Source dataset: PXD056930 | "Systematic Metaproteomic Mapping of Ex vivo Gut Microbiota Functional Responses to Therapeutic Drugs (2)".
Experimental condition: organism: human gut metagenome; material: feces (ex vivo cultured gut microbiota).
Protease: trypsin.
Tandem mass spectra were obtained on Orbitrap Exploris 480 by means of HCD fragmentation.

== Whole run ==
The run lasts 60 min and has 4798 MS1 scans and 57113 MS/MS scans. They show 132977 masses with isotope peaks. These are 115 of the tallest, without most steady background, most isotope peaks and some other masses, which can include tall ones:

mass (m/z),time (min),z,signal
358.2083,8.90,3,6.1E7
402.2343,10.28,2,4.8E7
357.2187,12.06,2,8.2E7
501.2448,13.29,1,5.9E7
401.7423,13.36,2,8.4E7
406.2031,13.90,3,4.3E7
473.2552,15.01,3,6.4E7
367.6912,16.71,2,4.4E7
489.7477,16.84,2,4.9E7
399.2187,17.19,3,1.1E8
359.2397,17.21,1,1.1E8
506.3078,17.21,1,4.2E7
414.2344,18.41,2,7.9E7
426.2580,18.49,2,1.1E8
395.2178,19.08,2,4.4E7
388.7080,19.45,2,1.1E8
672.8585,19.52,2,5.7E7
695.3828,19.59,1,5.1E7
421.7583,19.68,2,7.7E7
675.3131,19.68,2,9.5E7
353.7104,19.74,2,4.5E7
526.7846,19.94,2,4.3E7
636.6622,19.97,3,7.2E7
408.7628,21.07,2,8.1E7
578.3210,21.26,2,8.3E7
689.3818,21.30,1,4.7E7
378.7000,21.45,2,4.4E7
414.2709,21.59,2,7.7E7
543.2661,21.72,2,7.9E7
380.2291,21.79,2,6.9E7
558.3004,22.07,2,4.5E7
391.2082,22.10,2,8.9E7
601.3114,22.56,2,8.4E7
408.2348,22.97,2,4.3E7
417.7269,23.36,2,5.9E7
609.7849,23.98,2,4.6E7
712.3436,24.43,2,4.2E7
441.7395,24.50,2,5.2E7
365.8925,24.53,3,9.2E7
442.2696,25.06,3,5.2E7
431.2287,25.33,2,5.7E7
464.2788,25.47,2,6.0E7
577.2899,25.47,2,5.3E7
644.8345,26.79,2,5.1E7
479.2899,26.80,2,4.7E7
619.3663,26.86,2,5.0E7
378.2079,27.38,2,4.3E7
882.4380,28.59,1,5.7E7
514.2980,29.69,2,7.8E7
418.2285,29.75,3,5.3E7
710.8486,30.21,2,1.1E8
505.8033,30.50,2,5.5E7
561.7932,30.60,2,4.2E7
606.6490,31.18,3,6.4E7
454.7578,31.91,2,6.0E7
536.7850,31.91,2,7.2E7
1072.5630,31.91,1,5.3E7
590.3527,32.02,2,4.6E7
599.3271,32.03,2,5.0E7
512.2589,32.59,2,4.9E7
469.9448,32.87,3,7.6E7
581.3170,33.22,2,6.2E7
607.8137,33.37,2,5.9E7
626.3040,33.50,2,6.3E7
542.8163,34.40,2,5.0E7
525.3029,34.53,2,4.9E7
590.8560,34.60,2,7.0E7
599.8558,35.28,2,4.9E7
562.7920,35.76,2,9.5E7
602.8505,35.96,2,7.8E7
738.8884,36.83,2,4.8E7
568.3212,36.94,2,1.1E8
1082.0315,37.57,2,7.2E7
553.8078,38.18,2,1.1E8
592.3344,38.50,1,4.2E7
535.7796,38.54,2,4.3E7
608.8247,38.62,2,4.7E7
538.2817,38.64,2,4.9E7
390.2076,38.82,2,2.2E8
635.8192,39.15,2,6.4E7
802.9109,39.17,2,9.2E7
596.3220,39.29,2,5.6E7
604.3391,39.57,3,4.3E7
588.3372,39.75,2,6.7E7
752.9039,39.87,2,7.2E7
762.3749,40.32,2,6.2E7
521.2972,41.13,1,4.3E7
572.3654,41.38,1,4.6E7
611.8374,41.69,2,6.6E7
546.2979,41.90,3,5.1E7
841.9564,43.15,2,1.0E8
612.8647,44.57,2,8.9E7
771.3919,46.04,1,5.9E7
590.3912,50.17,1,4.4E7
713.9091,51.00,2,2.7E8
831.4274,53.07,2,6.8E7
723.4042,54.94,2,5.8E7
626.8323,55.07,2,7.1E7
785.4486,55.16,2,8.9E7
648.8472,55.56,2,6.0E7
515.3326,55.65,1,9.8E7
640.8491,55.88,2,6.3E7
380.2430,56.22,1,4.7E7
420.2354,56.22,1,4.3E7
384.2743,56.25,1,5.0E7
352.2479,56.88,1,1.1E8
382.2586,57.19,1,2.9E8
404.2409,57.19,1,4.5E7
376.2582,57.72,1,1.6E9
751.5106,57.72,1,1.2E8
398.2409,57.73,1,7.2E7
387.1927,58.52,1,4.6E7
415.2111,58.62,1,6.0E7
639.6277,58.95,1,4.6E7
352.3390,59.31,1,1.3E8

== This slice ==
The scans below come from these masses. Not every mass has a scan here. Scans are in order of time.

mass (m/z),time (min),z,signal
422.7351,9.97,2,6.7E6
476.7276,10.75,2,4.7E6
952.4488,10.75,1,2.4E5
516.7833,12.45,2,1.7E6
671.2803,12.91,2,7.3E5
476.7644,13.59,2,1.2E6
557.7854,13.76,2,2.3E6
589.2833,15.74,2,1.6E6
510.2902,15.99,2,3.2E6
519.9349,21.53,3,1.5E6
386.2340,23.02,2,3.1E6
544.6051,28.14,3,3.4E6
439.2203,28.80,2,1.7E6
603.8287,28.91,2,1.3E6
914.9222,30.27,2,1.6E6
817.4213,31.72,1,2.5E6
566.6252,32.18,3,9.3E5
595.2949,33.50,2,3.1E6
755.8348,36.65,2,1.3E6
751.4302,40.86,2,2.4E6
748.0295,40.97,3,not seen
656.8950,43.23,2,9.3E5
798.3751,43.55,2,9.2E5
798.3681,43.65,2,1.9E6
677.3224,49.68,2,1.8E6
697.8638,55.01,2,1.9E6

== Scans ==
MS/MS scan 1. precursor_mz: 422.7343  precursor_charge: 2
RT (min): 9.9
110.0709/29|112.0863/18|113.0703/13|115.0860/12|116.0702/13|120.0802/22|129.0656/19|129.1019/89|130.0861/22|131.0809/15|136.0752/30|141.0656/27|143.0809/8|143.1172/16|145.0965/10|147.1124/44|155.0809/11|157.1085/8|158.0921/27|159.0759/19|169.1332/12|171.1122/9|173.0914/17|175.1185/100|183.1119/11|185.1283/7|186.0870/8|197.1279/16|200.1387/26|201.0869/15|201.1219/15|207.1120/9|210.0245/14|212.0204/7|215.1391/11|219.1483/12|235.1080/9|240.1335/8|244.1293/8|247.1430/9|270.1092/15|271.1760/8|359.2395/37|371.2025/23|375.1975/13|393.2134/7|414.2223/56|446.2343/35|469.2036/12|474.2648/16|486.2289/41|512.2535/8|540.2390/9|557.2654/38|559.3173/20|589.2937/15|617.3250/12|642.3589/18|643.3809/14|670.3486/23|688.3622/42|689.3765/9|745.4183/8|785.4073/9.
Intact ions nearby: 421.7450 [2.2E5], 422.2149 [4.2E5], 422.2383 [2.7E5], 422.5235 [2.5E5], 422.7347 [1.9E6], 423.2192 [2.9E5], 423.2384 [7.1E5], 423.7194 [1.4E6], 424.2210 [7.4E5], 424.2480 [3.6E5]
Explained peaks:
175.1185	y_1
359.2395	y_3
474.2648	y_4
589.2937	y_5
688.3622	y_6
371.2025	b_3
486.2289	b_4
557.2654	b_5
670.3486	b_6
157.1085	y_1-H2O
158.0921	y_1-NH3
271.1760	y_2-NH3
469.2036	b_4-NH3
235.1080	b_4-NH3++
540.2390	b_5-NH3
642.3589	a_6
414.2223	p-NH3++
112.0863	imm R-NH3
What it could be: {"RVDDALR": "high"}

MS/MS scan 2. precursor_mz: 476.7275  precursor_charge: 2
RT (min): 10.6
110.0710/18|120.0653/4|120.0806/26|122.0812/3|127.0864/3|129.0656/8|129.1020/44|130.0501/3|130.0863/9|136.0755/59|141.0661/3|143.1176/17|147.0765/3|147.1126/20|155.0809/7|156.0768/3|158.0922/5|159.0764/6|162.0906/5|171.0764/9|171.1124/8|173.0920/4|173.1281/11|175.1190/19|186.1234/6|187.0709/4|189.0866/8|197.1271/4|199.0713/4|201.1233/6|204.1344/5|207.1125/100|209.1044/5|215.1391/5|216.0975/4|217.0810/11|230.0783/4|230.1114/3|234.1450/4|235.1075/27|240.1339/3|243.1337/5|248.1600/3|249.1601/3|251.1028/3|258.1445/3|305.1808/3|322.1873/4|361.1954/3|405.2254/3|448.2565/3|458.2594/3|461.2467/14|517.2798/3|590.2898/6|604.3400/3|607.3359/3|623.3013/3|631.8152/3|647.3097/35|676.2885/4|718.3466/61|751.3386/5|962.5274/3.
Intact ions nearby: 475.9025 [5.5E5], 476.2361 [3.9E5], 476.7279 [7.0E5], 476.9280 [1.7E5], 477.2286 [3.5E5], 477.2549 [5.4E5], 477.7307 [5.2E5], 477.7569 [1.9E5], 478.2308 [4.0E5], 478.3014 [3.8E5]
Explained peaks:
175.1190	y_1
461.2467	y_4
590.2898	y_5
647.3097	y_6
718.3466	y_7
235.1075	b_2
158.0922	y_1-NH3
207.1125	a_2
129.0656	internal AG
159.0764	internal GE-CO
187.0709	internal GE
189.0866	internal ES-CO
199.0713	internal ES-H2O
216.0975	internal SQ
217.0810	internal ES
120.0806	imm F
What it could be: {"SFAGESQAR": "high"}

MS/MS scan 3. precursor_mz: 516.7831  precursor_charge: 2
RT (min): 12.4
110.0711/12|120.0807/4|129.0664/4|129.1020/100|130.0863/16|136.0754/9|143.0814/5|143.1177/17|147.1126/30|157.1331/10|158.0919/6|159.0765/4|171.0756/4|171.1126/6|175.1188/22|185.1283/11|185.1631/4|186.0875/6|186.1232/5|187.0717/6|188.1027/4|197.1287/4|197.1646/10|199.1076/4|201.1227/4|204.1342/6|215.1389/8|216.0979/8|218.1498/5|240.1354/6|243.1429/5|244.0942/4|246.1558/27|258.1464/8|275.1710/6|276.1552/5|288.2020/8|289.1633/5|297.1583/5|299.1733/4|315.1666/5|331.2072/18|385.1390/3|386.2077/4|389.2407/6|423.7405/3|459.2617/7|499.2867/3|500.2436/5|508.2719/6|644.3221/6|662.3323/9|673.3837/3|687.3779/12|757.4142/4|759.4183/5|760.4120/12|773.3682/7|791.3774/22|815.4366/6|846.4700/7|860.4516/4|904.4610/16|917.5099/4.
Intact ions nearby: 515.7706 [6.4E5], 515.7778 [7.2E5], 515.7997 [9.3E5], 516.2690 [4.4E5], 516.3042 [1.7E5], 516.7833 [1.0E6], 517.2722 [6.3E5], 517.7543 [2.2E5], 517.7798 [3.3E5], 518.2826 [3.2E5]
Explained peaks:
147.1126	y_1
276.1552	y_2
389.2407	y_3
662.3323	y_6
791.3774	y_7
904.4610	y_8
644.3221	b_6
757.4142	b_7
129.1020	y_1-H2O
130.0863	y_1-NH3
258.1464	y_2-H2O
773.3682	y_7-H2O
508.2719	p-NH3++
What it could be: {"KIEGTDLEK": "fairly high"}

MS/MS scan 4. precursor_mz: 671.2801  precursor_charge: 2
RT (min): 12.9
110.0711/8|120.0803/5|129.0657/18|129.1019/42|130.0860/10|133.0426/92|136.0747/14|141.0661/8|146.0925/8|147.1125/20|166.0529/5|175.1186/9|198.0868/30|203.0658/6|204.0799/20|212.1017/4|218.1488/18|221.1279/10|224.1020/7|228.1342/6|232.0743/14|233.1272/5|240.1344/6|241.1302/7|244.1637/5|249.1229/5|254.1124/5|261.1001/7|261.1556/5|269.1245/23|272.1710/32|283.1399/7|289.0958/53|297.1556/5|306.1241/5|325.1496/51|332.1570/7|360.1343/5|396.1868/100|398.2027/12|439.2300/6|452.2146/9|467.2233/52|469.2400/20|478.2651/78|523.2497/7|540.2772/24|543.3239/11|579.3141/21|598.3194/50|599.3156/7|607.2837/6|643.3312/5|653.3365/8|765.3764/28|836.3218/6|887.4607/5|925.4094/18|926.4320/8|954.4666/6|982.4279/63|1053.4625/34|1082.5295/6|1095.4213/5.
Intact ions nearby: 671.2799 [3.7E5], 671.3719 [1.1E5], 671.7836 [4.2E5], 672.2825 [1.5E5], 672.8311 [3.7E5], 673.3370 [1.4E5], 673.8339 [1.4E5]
Explained peaks:
147.1125	y_1
218.1488	y_2
478.2651	y_4
579.3141	y_5
765.3764	y_7
925.4094	y_8
982.4279	y_9
1053.4625	y_10
129.0657	b_2
289.0958	b_3
360.1343	b_4
129.1019	y_1-H2O
130.0860	y_1-NH3
261.1001	a_3
332.1570	internal PYA
133.0426	imm C(cam)
136.0747	imm Y
What it could be: {"GAC[Carbamidomethyl]AGC[Carbamidomethyl]GETPYAK": "high"}

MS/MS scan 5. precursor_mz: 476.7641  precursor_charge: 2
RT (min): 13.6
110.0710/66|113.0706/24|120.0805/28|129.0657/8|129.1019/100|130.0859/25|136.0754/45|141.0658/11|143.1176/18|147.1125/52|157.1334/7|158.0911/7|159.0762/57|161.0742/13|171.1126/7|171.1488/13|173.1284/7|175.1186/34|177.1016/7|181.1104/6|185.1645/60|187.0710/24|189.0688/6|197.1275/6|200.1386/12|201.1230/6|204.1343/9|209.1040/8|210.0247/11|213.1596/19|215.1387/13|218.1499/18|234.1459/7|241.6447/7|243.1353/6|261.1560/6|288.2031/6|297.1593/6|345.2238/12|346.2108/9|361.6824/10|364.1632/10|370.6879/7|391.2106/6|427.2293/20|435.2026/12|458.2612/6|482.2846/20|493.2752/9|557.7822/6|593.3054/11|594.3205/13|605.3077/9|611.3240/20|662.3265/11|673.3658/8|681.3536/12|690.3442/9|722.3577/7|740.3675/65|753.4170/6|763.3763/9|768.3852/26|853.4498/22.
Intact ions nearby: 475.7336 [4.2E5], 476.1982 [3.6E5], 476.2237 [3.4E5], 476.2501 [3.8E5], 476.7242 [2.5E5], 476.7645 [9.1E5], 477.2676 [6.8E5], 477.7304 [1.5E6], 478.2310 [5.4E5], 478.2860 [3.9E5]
Explained peaks:
175.1186	y_1
288.2031	y_2
345.2238	y_3
482.2846	y_4
241.6447	y_4++
611.3240	y_5
740.3675	y_6
370.6879	y_6++
853.4498	y_7
427.2293	y_7++
213.1596	b_2
158.0911	y_1-NH3
297.1593	y_5-H2O++
722.3577	y_6-H2O
361.6824	y_6-H2O++
185.1645	a_2
110.0710	imm H
What it could be: {"VLEEHGLR": "high"}

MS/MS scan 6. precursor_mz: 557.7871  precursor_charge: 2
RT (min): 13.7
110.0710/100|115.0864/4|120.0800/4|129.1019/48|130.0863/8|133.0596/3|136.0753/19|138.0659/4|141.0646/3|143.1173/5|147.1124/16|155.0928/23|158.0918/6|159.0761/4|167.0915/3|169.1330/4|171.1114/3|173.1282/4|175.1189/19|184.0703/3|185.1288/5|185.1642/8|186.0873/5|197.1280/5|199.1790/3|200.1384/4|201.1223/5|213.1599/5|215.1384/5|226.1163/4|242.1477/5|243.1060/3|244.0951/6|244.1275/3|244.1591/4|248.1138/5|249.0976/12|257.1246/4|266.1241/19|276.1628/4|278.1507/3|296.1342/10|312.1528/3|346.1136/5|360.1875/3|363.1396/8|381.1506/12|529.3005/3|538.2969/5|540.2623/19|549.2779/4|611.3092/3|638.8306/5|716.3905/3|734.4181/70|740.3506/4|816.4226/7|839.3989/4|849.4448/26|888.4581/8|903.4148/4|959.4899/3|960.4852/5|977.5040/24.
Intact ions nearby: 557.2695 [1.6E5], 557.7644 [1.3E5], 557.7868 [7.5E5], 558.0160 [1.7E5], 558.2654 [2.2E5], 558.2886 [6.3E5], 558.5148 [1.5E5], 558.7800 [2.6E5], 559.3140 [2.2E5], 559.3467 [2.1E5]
Explained peaks:
175.1189	y_1
276.1628	y_2
538.2969	y_4
734.4181	y_6
849.4448	y_7
977.5040	y_8
266.1241	b_2
381.1506	b_3
839.3989	b_7
158.0918	y_1-NH3
959.4899	y_8-H2O
960.4852	y_8-NH3
248.1138	b_2-H2O
249.0976	b_2-NH3
363.1396	b_3-H2O
169.1330	internal PV-CO
173.1282	internal VT-CO
197.1280	internal PV
201.1223	internal VT
312.1528	internal DPV
110.0710	imm H
136.0753	imm Y
What it could be: {"HQDPVYVTR": "high"}

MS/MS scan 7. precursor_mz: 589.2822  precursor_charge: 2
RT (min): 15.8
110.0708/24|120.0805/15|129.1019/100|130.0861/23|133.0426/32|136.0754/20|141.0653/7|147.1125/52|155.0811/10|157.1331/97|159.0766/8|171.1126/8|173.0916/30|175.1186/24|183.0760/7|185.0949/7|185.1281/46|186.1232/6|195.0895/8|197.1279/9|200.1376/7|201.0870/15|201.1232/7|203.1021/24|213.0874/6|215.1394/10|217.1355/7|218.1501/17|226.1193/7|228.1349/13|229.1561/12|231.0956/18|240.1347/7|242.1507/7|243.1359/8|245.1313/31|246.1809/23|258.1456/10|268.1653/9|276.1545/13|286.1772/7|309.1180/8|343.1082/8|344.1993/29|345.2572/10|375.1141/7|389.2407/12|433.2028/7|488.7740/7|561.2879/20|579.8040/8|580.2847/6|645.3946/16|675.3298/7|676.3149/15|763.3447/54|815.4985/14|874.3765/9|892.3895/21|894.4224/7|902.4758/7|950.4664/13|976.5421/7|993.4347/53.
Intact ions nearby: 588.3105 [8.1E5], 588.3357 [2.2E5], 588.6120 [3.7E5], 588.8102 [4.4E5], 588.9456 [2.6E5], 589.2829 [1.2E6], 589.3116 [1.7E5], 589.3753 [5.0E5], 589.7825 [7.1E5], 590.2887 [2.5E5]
Explained peaks:
147.1125	y_1
276.1545	y_2
389.2407	y_3
561.2879	y_5
676.3149	y_6
763.3447	y_7
892.3895	y_8
993.4347	y_9
185.1281	b_2
286.1772	b_3
129.1019	y_1-H2O
130.0861	y_1-NH3
258.1456	y_2-H2O
874.3765	y_8-H2O
268.1653	b_3-H2O
157.1331	a_2
375.1141	internal SDGD
What it could be: {"ALTESDGDIEK": "high"}

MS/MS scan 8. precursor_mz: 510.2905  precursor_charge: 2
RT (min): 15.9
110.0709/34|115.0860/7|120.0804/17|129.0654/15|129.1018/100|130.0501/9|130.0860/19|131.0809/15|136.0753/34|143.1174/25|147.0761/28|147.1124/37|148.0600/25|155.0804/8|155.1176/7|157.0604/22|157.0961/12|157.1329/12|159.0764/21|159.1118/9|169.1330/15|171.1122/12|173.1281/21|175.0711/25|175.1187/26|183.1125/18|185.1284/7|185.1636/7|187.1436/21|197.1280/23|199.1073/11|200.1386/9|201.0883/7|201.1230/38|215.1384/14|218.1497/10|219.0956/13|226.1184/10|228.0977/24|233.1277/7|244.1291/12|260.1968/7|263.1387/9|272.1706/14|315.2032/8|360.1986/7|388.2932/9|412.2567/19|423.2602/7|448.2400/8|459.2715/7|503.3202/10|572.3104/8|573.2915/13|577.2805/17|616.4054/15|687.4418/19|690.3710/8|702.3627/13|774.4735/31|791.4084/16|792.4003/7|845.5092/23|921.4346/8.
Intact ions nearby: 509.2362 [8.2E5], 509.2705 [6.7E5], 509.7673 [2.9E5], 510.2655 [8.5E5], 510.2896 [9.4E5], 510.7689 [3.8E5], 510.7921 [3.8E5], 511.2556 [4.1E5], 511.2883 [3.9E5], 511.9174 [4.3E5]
Explained peaks:
147.1124	y_1
260.1968	y_2
388.2932	y_3
503.3202	y_4
616.4054	y_5
687.4418	y_6
774.4735	y_7
845.5092	y_8
423.2602	y_8++
175.0711	b_2
129.1018	y_1-H2O
130.0860	y_1-NH3
157.0604	b_2-H2O
228.0977	b_3-H2O
147.0761	a_2
What it could be: {"SSASAIDKLK": "high"}

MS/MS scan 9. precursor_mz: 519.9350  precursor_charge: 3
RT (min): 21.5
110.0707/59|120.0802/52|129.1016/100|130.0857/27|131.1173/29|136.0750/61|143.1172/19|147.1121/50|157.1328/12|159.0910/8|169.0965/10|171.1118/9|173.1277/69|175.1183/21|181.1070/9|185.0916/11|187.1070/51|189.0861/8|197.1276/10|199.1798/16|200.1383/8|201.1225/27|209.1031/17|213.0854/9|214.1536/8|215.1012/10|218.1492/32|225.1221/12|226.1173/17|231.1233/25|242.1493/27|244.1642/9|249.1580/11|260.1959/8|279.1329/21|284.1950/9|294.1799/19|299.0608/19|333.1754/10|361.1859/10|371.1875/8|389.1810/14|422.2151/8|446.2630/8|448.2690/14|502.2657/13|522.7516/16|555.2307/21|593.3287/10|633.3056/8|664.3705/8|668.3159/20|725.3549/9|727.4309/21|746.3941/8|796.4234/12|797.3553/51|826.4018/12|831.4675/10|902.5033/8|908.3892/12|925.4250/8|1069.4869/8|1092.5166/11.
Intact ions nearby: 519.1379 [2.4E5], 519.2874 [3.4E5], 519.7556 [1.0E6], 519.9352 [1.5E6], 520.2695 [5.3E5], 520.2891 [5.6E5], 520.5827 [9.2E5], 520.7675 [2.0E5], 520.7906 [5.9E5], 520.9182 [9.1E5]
Explained peaks:
147.1121	y_1
218.1492	y_2
333.1754	y_3
446.2630	y_4
593.3287	y_5
664.3705	y_6
1092.5166	y_10
201.1225	b_2
129.1016	y_1-H2O
130.0857	y_1-NH3
200.1383	y_2-H2O
448.2690	b_4-H2O
173.1277	a_2
110.0707	imm H
120.0802	imm F
What it could be: {"SIKHPDSEAFIDAK": "high"}

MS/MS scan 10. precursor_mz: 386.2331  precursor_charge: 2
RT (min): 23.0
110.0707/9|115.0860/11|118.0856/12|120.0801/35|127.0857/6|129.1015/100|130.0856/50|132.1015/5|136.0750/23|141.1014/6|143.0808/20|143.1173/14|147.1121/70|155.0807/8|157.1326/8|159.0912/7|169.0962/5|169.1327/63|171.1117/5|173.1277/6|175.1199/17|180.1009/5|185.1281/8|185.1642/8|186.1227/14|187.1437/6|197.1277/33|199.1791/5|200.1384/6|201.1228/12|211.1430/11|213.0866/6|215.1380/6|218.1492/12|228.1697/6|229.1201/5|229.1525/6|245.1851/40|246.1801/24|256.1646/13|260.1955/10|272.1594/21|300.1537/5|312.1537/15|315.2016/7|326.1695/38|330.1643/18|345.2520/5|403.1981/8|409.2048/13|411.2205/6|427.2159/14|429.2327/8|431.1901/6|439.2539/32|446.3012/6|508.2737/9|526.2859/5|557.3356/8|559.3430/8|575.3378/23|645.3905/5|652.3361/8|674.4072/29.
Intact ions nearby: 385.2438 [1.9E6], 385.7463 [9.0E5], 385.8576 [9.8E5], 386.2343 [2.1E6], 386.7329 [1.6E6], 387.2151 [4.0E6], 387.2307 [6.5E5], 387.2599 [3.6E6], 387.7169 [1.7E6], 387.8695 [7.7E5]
Explained peaks:
147.1121	y_1
246.1801	y_2
345.2520	y_3
575.3378	y_5
674.4072	y_6
197.1277	b_2
326.1695	b_3
427.2159	b_4
526.2859	b_5
129.1015	y_1-H2O
130.0856	y_1-NH3
228.1697	y_2-H2O
229.1525	y_2-NH3
215.1380	y_4-NH3++
409.2048	b_4-H2O
508.2737	b_5-H2O
169.1327	a_2
312.1537	internal VET-H2O
330.1643	internal VET
429.2327	internal VETV
What it could be: {"PVETVVK": "high"}

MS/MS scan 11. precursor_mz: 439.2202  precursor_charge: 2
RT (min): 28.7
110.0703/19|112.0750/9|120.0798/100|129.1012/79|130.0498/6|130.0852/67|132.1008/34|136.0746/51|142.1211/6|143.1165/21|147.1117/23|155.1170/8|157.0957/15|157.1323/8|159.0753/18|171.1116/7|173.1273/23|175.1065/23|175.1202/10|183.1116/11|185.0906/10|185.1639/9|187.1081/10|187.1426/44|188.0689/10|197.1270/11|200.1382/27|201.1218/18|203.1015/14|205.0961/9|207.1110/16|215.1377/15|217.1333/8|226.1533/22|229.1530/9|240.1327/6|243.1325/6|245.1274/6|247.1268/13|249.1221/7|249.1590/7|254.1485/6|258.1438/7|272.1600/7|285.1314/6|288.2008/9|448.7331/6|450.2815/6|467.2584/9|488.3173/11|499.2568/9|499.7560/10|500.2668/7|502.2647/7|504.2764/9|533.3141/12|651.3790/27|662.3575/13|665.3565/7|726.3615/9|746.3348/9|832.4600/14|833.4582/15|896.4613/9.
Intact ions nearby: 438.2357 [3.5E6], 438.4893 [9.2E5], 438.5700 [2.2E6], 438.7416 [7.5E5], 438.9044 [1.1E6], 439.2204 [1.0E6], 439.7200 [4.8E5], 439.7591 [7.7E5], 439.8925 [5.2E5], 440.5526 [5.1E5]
Explained peaks:
132.1008	y_1
247.1268	y_2
258.1438	b_2
502.2647	b_4
746.3348	b_6
240.1327	b_2-H2O
What it could be: {"KEMLEDI": "low"}

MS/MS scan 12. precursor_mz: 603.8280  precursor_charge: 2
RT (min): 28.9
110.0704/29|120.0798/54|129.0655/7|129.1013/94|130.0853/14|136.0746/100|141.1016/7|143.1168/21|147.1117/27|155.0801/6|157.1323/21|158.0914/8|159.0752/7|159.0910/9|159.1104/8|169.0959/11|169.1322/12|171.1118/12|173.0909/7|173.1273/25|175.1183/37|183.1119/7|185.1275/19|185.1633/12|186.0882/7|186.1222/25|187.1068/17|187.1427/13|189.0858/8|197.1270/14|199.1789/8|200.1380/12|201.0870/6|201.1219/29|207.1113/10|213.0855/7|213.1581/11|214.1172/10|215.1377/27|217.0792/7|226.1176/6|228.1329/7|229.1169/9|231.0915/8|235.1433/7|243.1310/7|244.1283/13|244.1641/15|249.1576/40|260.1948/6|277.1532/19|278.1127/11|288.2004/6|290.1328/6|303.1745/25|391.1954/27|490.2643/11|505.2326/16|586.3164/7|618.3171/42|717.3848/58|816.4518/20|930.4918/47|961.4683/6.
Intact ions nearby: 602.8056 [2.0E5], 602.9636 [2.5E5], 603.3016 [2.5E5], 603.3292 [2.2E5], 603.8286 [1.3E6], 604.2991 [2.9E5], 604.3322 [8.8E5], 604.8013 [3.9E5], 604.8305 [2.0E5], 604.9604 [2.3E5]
Explained peaks:
175.1183	y_1
303.1745	y_3
505.2326	y_5
618.3171	y_6
717.3848	y_7
816.4518	y_8
930.4918	y_9
277.1532	b_2
391.1954	b_3
490.2643	b_4
158.0914	y_1-NH3
249.1576	a_2
136.0746	imm Y
What it could be: {"LYNVVISDGAR": "high"}

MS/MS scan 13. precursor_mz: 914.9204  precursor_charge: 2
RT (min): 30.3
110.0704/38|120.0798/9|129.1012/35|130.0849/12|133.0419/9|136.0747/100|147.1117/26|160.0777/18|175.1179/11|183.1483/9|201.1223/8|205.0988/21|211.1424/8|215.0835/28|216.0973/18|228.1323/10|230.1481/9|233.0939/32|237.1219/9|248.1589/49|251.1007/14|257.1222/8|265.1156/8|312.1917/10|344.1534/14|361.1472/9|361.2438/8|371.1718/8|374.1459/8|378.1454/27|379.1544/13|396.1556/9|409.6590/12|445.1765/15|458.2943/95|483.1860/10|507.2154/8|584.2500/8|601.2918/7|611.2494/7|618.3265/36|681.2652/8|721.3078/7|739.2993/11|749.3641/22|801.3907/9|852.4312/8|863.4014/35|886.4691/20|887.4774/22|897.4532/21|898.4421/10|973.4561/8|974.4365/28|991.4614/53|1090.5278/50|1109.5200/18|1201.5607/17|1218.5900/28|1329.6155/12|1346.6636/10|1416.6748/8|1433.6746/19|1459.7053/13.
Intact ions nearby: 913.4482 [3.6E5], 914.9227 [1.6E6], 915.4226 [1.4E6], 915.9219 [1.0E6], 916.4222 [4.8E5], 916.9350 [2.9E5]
Explained peaks:
147.1117	y_1
248.1589	y_2
361.2438	y_3
458.2943	y_4
618.3265	y_5
749.3641	y_6
863.4014	y_7
991.4614	y_8
1090.5278	y_9
1218.5900	y_10
1346.6636	y_11
1433.6746	y_12
233.0939	b_2
396.1556	b_3
483.1860	b_4
611.2494	b_5
739.2993	b_6
129.1012	y_1-H2O
130.0849	y_1-NH3
230.1481	y_2-H2O
601.2918	y_5-NH3
973.4561	y_8-H2O
974.4365	y_8-NH3
1201.5607	y_10-NH3
1329.6155	y_11-NH3
215.0835	b_2-H2O
378.1454	b_3-H2O
205.0988	a_2
183.1483	internal PI-CO
211.1424	internal PI
216.0973	internal SQ
228.1323	internal QV
237.1219	internal TY-CO
251.1007	internal YS
257.1222	internal QQ
265.1156	internal TY
312.1917	internal PIT
344.1534	internal SQQ
371.1718	internal C[Carbamidomethyl]PI
374.1459	internal QNM
507.2154	internal YSQQ
133.0419	imm C(cam)
136.0747	imm Y
What it could be: {"MTYSQQVQNMC[Carbamidomethyl]PITK": "high"}

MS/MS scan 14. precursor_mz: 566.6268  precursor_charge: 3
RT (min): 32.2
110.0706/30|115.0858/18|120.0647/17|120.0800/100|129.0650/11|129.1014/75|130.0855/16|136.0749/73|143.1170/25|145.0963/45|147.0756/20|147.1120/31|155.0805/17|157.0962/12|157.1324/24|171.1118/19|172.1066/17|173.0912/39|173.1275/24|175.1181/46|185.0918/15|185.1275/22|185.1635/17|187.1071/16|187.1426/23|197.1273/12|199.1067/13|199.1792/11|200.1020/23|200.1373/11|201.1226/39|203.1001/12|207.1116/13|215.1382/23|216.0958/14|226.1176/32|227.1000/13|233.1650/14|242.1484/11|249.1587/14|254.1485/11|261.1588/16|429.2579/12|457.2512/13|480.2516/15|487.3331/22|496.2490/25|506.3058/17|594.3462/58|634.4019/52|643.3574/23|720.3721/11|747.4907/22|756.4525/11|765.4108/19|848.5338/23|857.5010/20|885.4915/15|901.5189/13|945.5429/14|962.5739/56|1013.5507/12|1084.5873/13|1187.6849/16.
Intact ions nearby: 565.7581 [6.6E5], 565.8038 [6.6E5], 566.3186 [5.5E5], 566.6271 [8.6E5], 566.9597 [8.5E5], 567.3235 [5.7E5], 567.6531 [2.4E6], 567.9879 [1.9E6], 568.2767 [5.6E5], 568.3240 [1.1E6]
Explained peaks:
175.1181	y_1
506.3058	y_4
756.4525	y_6
885.4915	y_7
1013.5507	y_8
1084.5873	y_9
480.2516	y_12+++
173.0912	b_2
155.0805	b_2-H2O
145.0963	a_2
110.0706	imm H
120.0800	imm F
What it could be: {"TASPEQAQEIHAFIR": "high"}

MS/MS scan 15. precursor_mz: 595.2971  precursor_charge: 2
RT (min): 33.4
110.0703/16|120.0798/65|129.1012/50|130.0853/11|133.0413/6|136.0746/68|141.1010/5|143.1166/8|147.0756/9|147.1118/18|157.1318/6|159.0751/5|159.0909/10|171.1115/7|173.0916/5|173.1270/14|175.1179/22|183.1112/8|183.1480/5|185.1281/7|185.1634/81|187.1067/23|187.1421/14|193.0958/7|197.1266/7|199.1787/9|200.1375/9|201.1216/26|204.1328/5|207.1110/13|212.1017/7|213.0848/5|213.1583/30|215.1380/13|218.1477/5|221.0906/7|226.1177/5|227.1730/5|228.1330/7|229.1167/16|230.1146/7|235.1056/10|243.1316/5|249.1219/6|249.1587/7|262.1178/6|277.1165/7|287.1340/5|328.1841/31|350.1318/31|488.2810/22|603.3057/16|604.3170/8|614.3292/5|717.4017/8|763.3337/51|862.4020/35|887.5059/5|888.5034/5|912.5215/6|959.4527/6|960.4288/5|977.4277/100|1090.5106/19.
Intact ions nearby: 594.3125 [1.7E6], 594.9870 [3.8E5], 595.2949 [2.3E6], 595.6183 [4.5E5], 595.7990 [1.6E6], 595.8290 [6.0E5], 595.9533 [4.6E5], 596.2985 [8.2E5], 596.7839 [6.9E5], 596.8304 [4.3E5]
Explained peaks:
175.1179	y_1
488.2810	y_4
603.3057	y_5
763.3337	y_6
862.4020	y_7
977.4277	y_8
1090.5106	y_9
213.1583	b_2
328.1841	b_3
287.1340	y_2-NH3
185.1634	a_2
133.0413	imm C(cam)
What it could be: {"VLDVC[Carbamidomethyl]DALER": "high"}

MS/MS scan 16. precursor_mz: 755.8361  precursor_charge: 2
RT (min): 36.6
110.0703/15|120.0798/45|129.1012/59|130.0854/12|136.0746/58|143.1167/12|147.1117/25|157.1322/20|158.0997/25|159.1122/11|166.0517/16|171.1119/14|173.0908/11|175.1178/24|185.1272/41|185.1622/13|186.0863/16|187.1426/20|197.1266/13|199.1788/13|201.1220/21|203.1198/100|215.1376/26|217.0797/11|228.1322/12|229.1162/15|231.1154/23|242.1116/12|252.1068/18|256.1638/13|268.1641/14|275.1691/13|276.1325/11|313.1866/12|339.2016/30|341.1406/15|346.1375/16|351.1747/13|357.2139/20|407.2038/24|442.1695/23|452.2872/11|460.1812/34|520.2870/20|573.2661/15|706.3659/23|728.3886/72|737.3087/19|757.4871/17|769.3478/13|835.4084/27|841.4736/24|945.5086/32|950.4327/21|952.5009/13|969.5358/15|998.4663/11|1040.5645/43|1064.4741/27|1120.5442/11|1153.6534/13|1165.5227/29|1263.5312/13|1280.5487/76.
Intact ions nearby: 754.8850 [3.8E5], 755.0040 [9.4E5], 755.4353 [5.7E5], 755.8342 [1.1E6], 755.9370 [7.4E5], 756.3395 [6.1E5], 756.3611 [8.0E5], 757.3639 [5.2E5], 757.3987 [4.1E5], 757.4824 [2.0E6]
Explained peaks:
175.1178	y_1
407.2038	y_3
520.2870	y_4
706.3659	y_5
835.4084	y_6
950.4327	y_7
1064.4741	y_8
1165.5227	y_9
1280.5487	y_10
231.1154	b_2
346.1375	b_3
1263.5312	y_10-NH3
203.1198	a_2
What it could be: {"MVDTNDEWIMTR": "high"}

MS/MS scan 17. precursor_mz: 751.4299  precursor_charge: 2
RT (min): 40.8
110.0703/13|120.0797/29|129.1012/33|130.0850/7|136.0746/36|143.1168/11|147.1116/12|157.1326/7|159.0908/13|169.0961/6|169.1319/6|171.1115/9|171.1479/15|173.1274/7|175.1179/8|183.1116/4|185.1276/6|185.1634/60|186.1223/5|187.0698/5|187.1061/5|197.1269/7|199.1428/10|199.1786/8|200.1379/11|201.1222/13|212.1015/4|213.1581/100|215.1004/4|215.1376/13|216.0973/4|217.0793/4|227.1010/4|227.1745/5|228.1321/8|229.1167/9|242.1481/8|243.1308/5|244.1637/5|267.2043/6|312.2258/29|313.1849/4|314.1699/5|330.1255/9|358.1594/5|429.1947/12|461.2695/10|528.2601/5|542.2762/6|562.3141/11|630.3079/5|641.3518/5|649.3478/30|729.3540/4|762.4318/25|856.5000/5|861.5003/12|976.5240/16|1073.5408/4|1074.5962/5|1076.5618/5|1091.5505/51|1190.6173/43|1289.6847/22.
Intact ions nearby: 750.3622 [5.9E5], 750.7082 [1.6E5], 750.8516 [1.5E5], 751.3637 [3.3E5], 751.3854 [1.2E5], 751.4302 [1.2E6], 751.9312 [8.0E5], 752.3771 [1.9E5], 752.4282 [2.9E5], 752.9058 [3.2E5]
Explained peaks:
147.1116	y_1
461.2695	y_5
562.3141	y_6
649.3478	y_7
762.4318	y_8
861.5003	y_9
976.5240	y_10
1091.5505	y_11
1190.6173	y_12
1289.6847	y_13
213.1581	b_2
312.2258	b_3
641.3518	b_6
129.1012	y_1-H2O
130.0850	y_1-NH3
1073.5408	y_11-H2O
185.1634	a_2
171.1479	internal VV-CO
173.1274	internal IS-CO
183.1116	internal IS-H2O
187.1061	internal VD-CO
199.1428	internal VV
201.1222	internal IS
215.1004	internal VD
216.0973	internal TGG
314.1699	internal VVD
330.1255	internal VDD
429.1947	internal VVDD
What it could be: {"VLVVDDVISTGGSLK": "high"}

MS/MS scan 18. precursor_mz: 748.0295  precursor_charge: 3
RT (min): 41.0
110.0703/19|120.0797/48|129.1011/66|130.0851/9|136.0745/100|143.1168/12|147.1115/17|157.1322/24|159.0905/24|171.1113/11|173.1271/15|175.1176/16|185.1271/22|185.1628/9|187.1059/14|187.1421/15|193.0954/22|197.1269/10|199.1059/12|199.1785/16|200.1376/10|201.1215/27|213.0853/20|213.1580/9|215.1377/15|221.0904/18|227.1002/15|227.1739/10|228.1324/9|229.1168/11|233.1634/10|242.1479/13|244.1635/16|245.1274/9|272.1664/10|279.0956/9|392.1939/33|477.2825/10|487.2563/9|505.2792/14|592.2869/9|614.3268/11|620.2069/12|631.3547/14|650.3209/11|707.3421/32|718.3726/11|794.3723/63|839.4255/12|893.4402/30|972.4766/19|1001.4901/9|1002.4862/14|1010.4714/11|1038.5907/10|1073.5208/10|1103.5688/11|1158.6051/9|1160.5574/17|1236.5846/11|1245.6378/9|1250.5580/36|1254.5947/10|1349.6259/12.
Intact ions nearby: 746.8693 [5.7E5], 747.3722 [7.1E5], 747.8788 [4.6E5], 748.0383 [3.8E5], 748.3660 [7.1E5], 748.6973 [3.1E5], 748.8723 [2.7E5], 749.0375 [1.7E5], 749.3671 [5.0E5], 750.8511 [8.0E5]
Explained peaks:
175.1176	y_1
272.1664	y_2
487.2563	y_4
650.3209	y_5
707.3421	y_6
794.3723	y_7
893.4402	y_8
631.3547	b_6
972.4766	b_9
1250.5580	b_11
1349.6259	b_12
120.0797	b_3-H2O++
614.3268	b_6-NH3
136.0745	imm Y
What it could be: {"KGAFLNPEDYDVVSGYTNPR": "high"}

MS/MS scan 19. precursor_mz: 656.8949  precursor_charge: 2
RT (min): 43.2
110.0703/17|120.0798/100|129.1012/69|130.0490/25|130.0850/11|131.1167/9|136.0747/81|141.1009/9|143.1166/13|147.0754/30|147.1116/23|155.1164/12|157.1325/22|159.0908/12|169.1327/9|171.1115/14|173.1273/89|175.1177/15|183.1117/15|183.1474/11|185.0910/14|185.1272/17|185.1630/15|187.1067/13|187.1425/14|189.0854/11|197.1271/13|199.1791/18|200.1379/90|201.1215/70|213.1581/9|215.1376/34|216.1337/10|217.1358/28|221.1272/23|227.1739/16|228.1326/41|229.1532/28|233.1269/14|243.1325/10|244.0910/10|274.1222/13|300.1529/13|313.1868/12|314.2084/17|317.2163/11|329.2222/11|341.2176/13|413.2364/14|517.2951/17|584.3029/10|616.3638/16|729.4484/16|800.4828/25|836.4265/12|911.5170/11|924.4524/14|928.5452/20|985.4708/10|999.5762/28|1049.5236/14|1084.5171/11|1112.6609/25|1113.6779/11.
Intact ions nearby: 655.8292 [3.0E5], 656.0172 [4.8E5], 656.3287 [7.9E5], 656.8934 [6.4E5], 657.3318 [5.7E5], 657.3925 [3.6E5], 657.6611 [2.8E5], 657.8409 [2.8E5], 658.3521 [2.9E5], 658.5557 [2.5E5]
Explained peaks:
147.1116	y_1
317.2163	y_3
517.2951	y_5
616.3638	y_6
729.4484	y_7
800.4828	y_8
928.5452	y_9
999.5762	y_10
1112.6609	y_11
201.1215	b_2
314.2084	b_3
129.1012	y_1-H2O
130.0850	y_1-NH3
911.5170	y_9-NH3
183.1117	b_2-H2O
173.1273	a_2
300.1529	internal VAE
313.1868	internal LAQ
413.2364	internal IVAE
What it could be: {"TVLAQAIVAEGLK": "high"}

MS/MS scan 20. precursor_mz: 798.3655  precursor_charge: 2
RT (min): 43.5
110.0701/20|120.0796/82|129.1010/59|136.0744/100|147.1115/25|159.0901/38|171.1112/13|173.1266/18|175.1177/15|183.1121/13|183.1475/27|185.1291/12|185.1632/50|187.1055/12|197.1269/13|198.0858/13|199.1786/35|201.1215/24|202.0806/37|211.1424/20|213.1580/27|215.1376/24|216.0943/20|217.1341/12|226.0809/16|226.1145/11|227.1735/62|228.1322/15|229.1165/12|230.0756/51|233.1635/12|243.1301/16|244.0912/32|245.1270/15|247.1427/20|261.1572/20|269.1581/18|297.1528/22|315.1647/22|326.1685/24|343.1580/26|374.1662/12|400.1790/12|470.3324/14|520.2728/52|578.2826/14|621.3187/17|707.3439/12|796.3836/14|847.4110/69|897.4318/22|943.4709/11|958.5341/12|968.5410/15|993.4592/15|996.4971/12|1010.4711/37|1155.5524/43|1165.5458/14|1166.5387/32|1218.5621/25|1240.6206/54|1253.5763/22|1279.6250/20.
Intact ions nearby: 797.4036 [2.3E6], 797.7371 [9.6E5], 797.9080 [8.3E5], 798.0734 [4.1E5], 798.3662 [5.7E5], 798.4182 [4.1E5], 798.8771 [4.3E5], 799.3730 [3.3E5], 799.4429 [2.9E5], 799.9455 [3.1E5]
Explained peaks:
147.1115	y_1
520.2728	y_4
621.3187	y_5
847.4110	y_7
1010.4711	y_8
1253.5763	y_10
230.0756	b_2
343.1580	b_3
400.1790	b_4
129.1010	y_1-H2O
202.0806	a_2
315.1647	a_3
374.1662	internal PFE
120.0796	imm F
136.0744	imm Y
159.0901	imm W
What it could be: {"NDLGWYPETPFEK": "fairly high"}

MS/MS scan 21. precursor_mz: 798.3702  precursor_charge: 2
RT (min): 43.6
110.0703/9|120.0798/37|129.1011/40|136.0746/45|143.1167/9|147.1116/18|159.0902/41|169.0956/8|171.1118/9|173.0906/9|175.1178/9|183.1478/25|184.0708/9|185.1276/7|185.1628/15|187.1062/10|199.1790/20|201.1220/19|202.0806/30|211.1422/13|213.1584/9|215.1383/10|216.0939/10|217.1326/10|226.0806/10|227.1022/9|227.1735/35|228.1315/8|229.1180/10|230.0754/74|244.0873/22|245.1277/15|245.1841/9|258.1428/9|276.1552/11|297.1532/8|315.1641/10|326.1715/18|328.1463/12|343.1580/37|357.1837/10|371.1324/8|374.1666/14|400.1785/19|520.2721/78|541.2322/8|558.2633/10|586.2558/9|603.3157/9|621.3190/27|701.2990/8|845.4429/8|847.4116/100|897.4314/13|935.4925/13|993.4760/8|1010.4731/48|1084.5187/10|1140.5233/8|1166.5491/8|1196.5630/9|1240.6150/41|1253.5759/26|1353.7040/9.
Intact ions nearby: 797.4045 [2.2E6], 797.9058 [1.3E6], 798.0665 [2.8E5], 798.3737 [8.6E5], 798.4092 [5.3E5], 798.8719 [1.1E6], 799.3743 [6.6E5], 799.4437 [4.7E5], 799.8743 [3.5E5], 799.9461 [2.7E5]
The same precursor as scan 20 and at about the same time. The peaks in common include that scan's b_3, b_4, y_1, y_4, y_5, y_7, y_8 and y_10.
Explained peaks:
147.1116	y_1
276.1552	y_2
520.2721	y_4
621.3190	y_5
847.4116	y_7
1010.4731	y_8
1196.5630	y_9
1253.5759	y_10
230.0754	b_2
343.1580	b_3
400.1785	b_4
586.2558	b_5
129.1011	y_1-H2O
258.1428	y_2-H2O
202.0806	a_2
315.1641	a_3
558.2633	a_5
143.1167	internal LG-CO
171.1118	internal LG
201.1220	internal DL-CO
217.1326	internal PF-CO
227.1022	internal PE
229.1180	internal DL
245.1277	internal PF
328.1463	internal PET
374.1666	internal PFE
120.0798	imm F
136.0746	imm Y
159.0902	imm W
What it could be: {"NDLGWYPETPFEK": "high"}

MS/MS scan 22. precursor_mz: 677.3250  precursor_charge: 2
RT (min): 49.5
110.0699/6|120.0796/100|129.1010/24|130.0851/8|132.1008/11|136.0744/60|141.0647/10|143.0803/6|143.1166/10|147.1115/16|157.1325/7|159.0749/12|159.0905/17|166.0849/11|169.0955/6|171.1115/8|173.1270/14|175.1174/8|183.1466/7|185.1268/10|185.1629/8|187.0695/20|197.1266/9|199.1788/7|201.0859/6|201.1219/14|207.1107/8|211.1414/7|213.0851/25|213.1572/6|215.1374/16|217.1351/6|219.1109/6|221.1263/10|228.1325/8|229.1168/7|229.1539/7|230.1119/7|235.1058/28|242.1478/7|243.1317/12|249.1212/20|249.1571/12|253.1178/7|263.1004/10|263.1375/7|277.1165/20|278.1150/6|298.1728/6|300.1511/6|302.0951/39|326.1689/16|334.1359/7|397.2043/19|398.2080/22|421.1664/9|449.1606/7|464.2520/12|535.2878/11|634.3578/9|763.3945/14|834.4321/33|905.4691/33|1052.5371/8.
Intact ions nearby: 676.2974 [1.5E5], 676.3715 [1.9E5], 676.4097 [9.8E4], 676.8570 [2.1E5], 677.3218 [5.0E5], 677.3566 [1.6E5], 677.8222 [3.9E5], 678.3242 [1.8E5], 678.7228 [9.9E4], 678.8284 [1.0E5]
Explained peaks:
147.1115	y_1
464.2520	y_4
535.2878	y_5
634.3578	y_6
763.3945	y_7
834.4321	y_8
905.4691	y_9
1052.5371	y_10
187.0695	b_2
302.0951	b_3
449.1606	b_4
129.1010	y_1-H2O
130.0851	y_1-NH3
229.1539	y_2-NH3
159.0749	a_2
421.1664	a_4
300.1511	internal AEV
334.1359	internal DFA
120.0796	imm F
What it could be: {"ADDFAAEVASMVK": "high"}

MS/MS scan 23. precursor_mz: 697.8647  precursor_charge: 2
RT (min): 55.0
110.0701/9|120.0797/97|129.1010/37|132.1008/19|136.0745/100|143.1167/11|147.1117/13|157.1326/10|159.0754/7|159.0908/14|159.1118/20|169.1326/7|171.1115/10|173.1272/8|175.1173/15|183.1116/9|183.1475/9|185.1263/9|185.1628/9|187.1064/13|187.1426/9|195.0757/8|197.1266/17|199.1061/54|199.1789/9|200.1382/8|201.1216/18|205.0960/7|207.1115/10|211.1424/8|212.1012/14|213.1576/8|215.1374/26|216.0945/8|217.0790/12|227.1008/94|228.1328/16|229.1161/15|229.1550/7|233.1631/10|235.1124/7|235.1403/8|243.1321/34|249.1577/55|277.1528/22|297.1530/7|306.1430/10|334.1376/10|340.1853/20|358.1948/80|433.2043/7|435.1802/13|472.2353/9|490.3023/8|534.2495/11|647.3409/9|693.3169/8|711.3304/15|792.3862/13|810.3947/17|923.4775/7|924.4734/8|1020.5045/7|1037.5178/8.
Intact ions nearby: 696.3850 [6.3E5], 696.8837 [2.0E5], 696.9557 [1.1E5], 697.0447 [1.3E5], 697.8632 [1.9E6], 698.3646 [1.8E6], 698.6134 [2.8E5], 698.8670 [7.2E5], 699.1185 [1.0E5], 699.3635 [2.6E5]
Explained peaks:
132.1008	y_1
358.1948	y_3
472.2353	y_4
277.1528	b_2
711.3304	b_6
810.3947	b_7
923.4775	b_8
1037.5178	b_9
243.1321	y_2-H2O
340.1853	y_3-H2O
693.3169	b_6-H2O
792.3862	b_7-H2O
1020.5045	b_9-NH3
249.1577	a_2
159.0754	internal TG
185.1628	internal VL-CO
187.1426	internal LT-CO
197.1266	internal LT-H2O
199.1061	internal PE-CO
200.1382	internal LN-CO
201.1216	internal EV-CO
205.0960	internal GF
212.1012	internal NP
213.1576	internal VL
215.1374	internal LT
227.1008	internal PE
228.1328	internal LN
229.1161	internal EV
306.1430	internal TGF
334.1376	internal GFE
433.2043	internal GFEV
435.1802	internal TGFE
120.0797	imm F
136.0745	imm Y
924.4734	b_8 isotope
What it could be: {"YLTGFEVLNPEL": "high"}

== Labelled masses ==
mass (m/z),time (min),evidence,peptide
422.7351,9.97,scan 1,RVDDALR
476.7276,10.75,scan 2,SFAGESQAR
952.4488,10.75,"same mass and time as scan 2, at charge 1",SFAGESQAR
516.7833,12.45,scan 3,KIEGTDLEK
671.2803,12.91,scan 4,GAC[Carbamidomethyl]AGC[Carbamidomethyl]GETPYAK
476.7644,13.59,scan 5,VLEEHGLR
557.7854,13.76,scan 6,HQDPVYVTR
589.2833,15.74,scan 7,ALTESDGDIEK
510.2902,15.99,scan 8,SSASAIDKLK
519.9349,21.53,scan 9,SIKHPDSEAFIDAK
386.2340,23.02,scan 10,PVETVVK
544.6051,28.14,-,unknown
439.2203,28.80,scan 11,KEMLEDI (only a guess)
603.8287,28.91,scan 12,LYNVVISDGAR
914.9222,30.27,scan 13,MTYSQQVQNMC[Carbamidomethyl]PITK
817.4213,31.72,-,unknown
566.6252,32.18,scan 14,TASPEQAQEIHAFIR
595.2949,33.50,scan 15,VLDVC[Carbamidomethyl]DALER
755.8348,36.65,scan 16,MVDTNDEWIMTR
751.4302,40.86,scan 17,VLVVDDVISTGGSLK
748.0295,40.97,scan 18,KGAFLNPEDYDVVSGYTNPR
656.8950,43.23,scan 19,TVLAQAIVAEGLK
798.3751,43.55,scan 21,NDLGWYPETPFEK
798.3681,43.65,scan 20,NDLGWYPETPFEK
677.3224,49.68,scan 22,ADDFAAEVASMVK
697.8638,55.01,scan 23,YLTGFEVLNPEL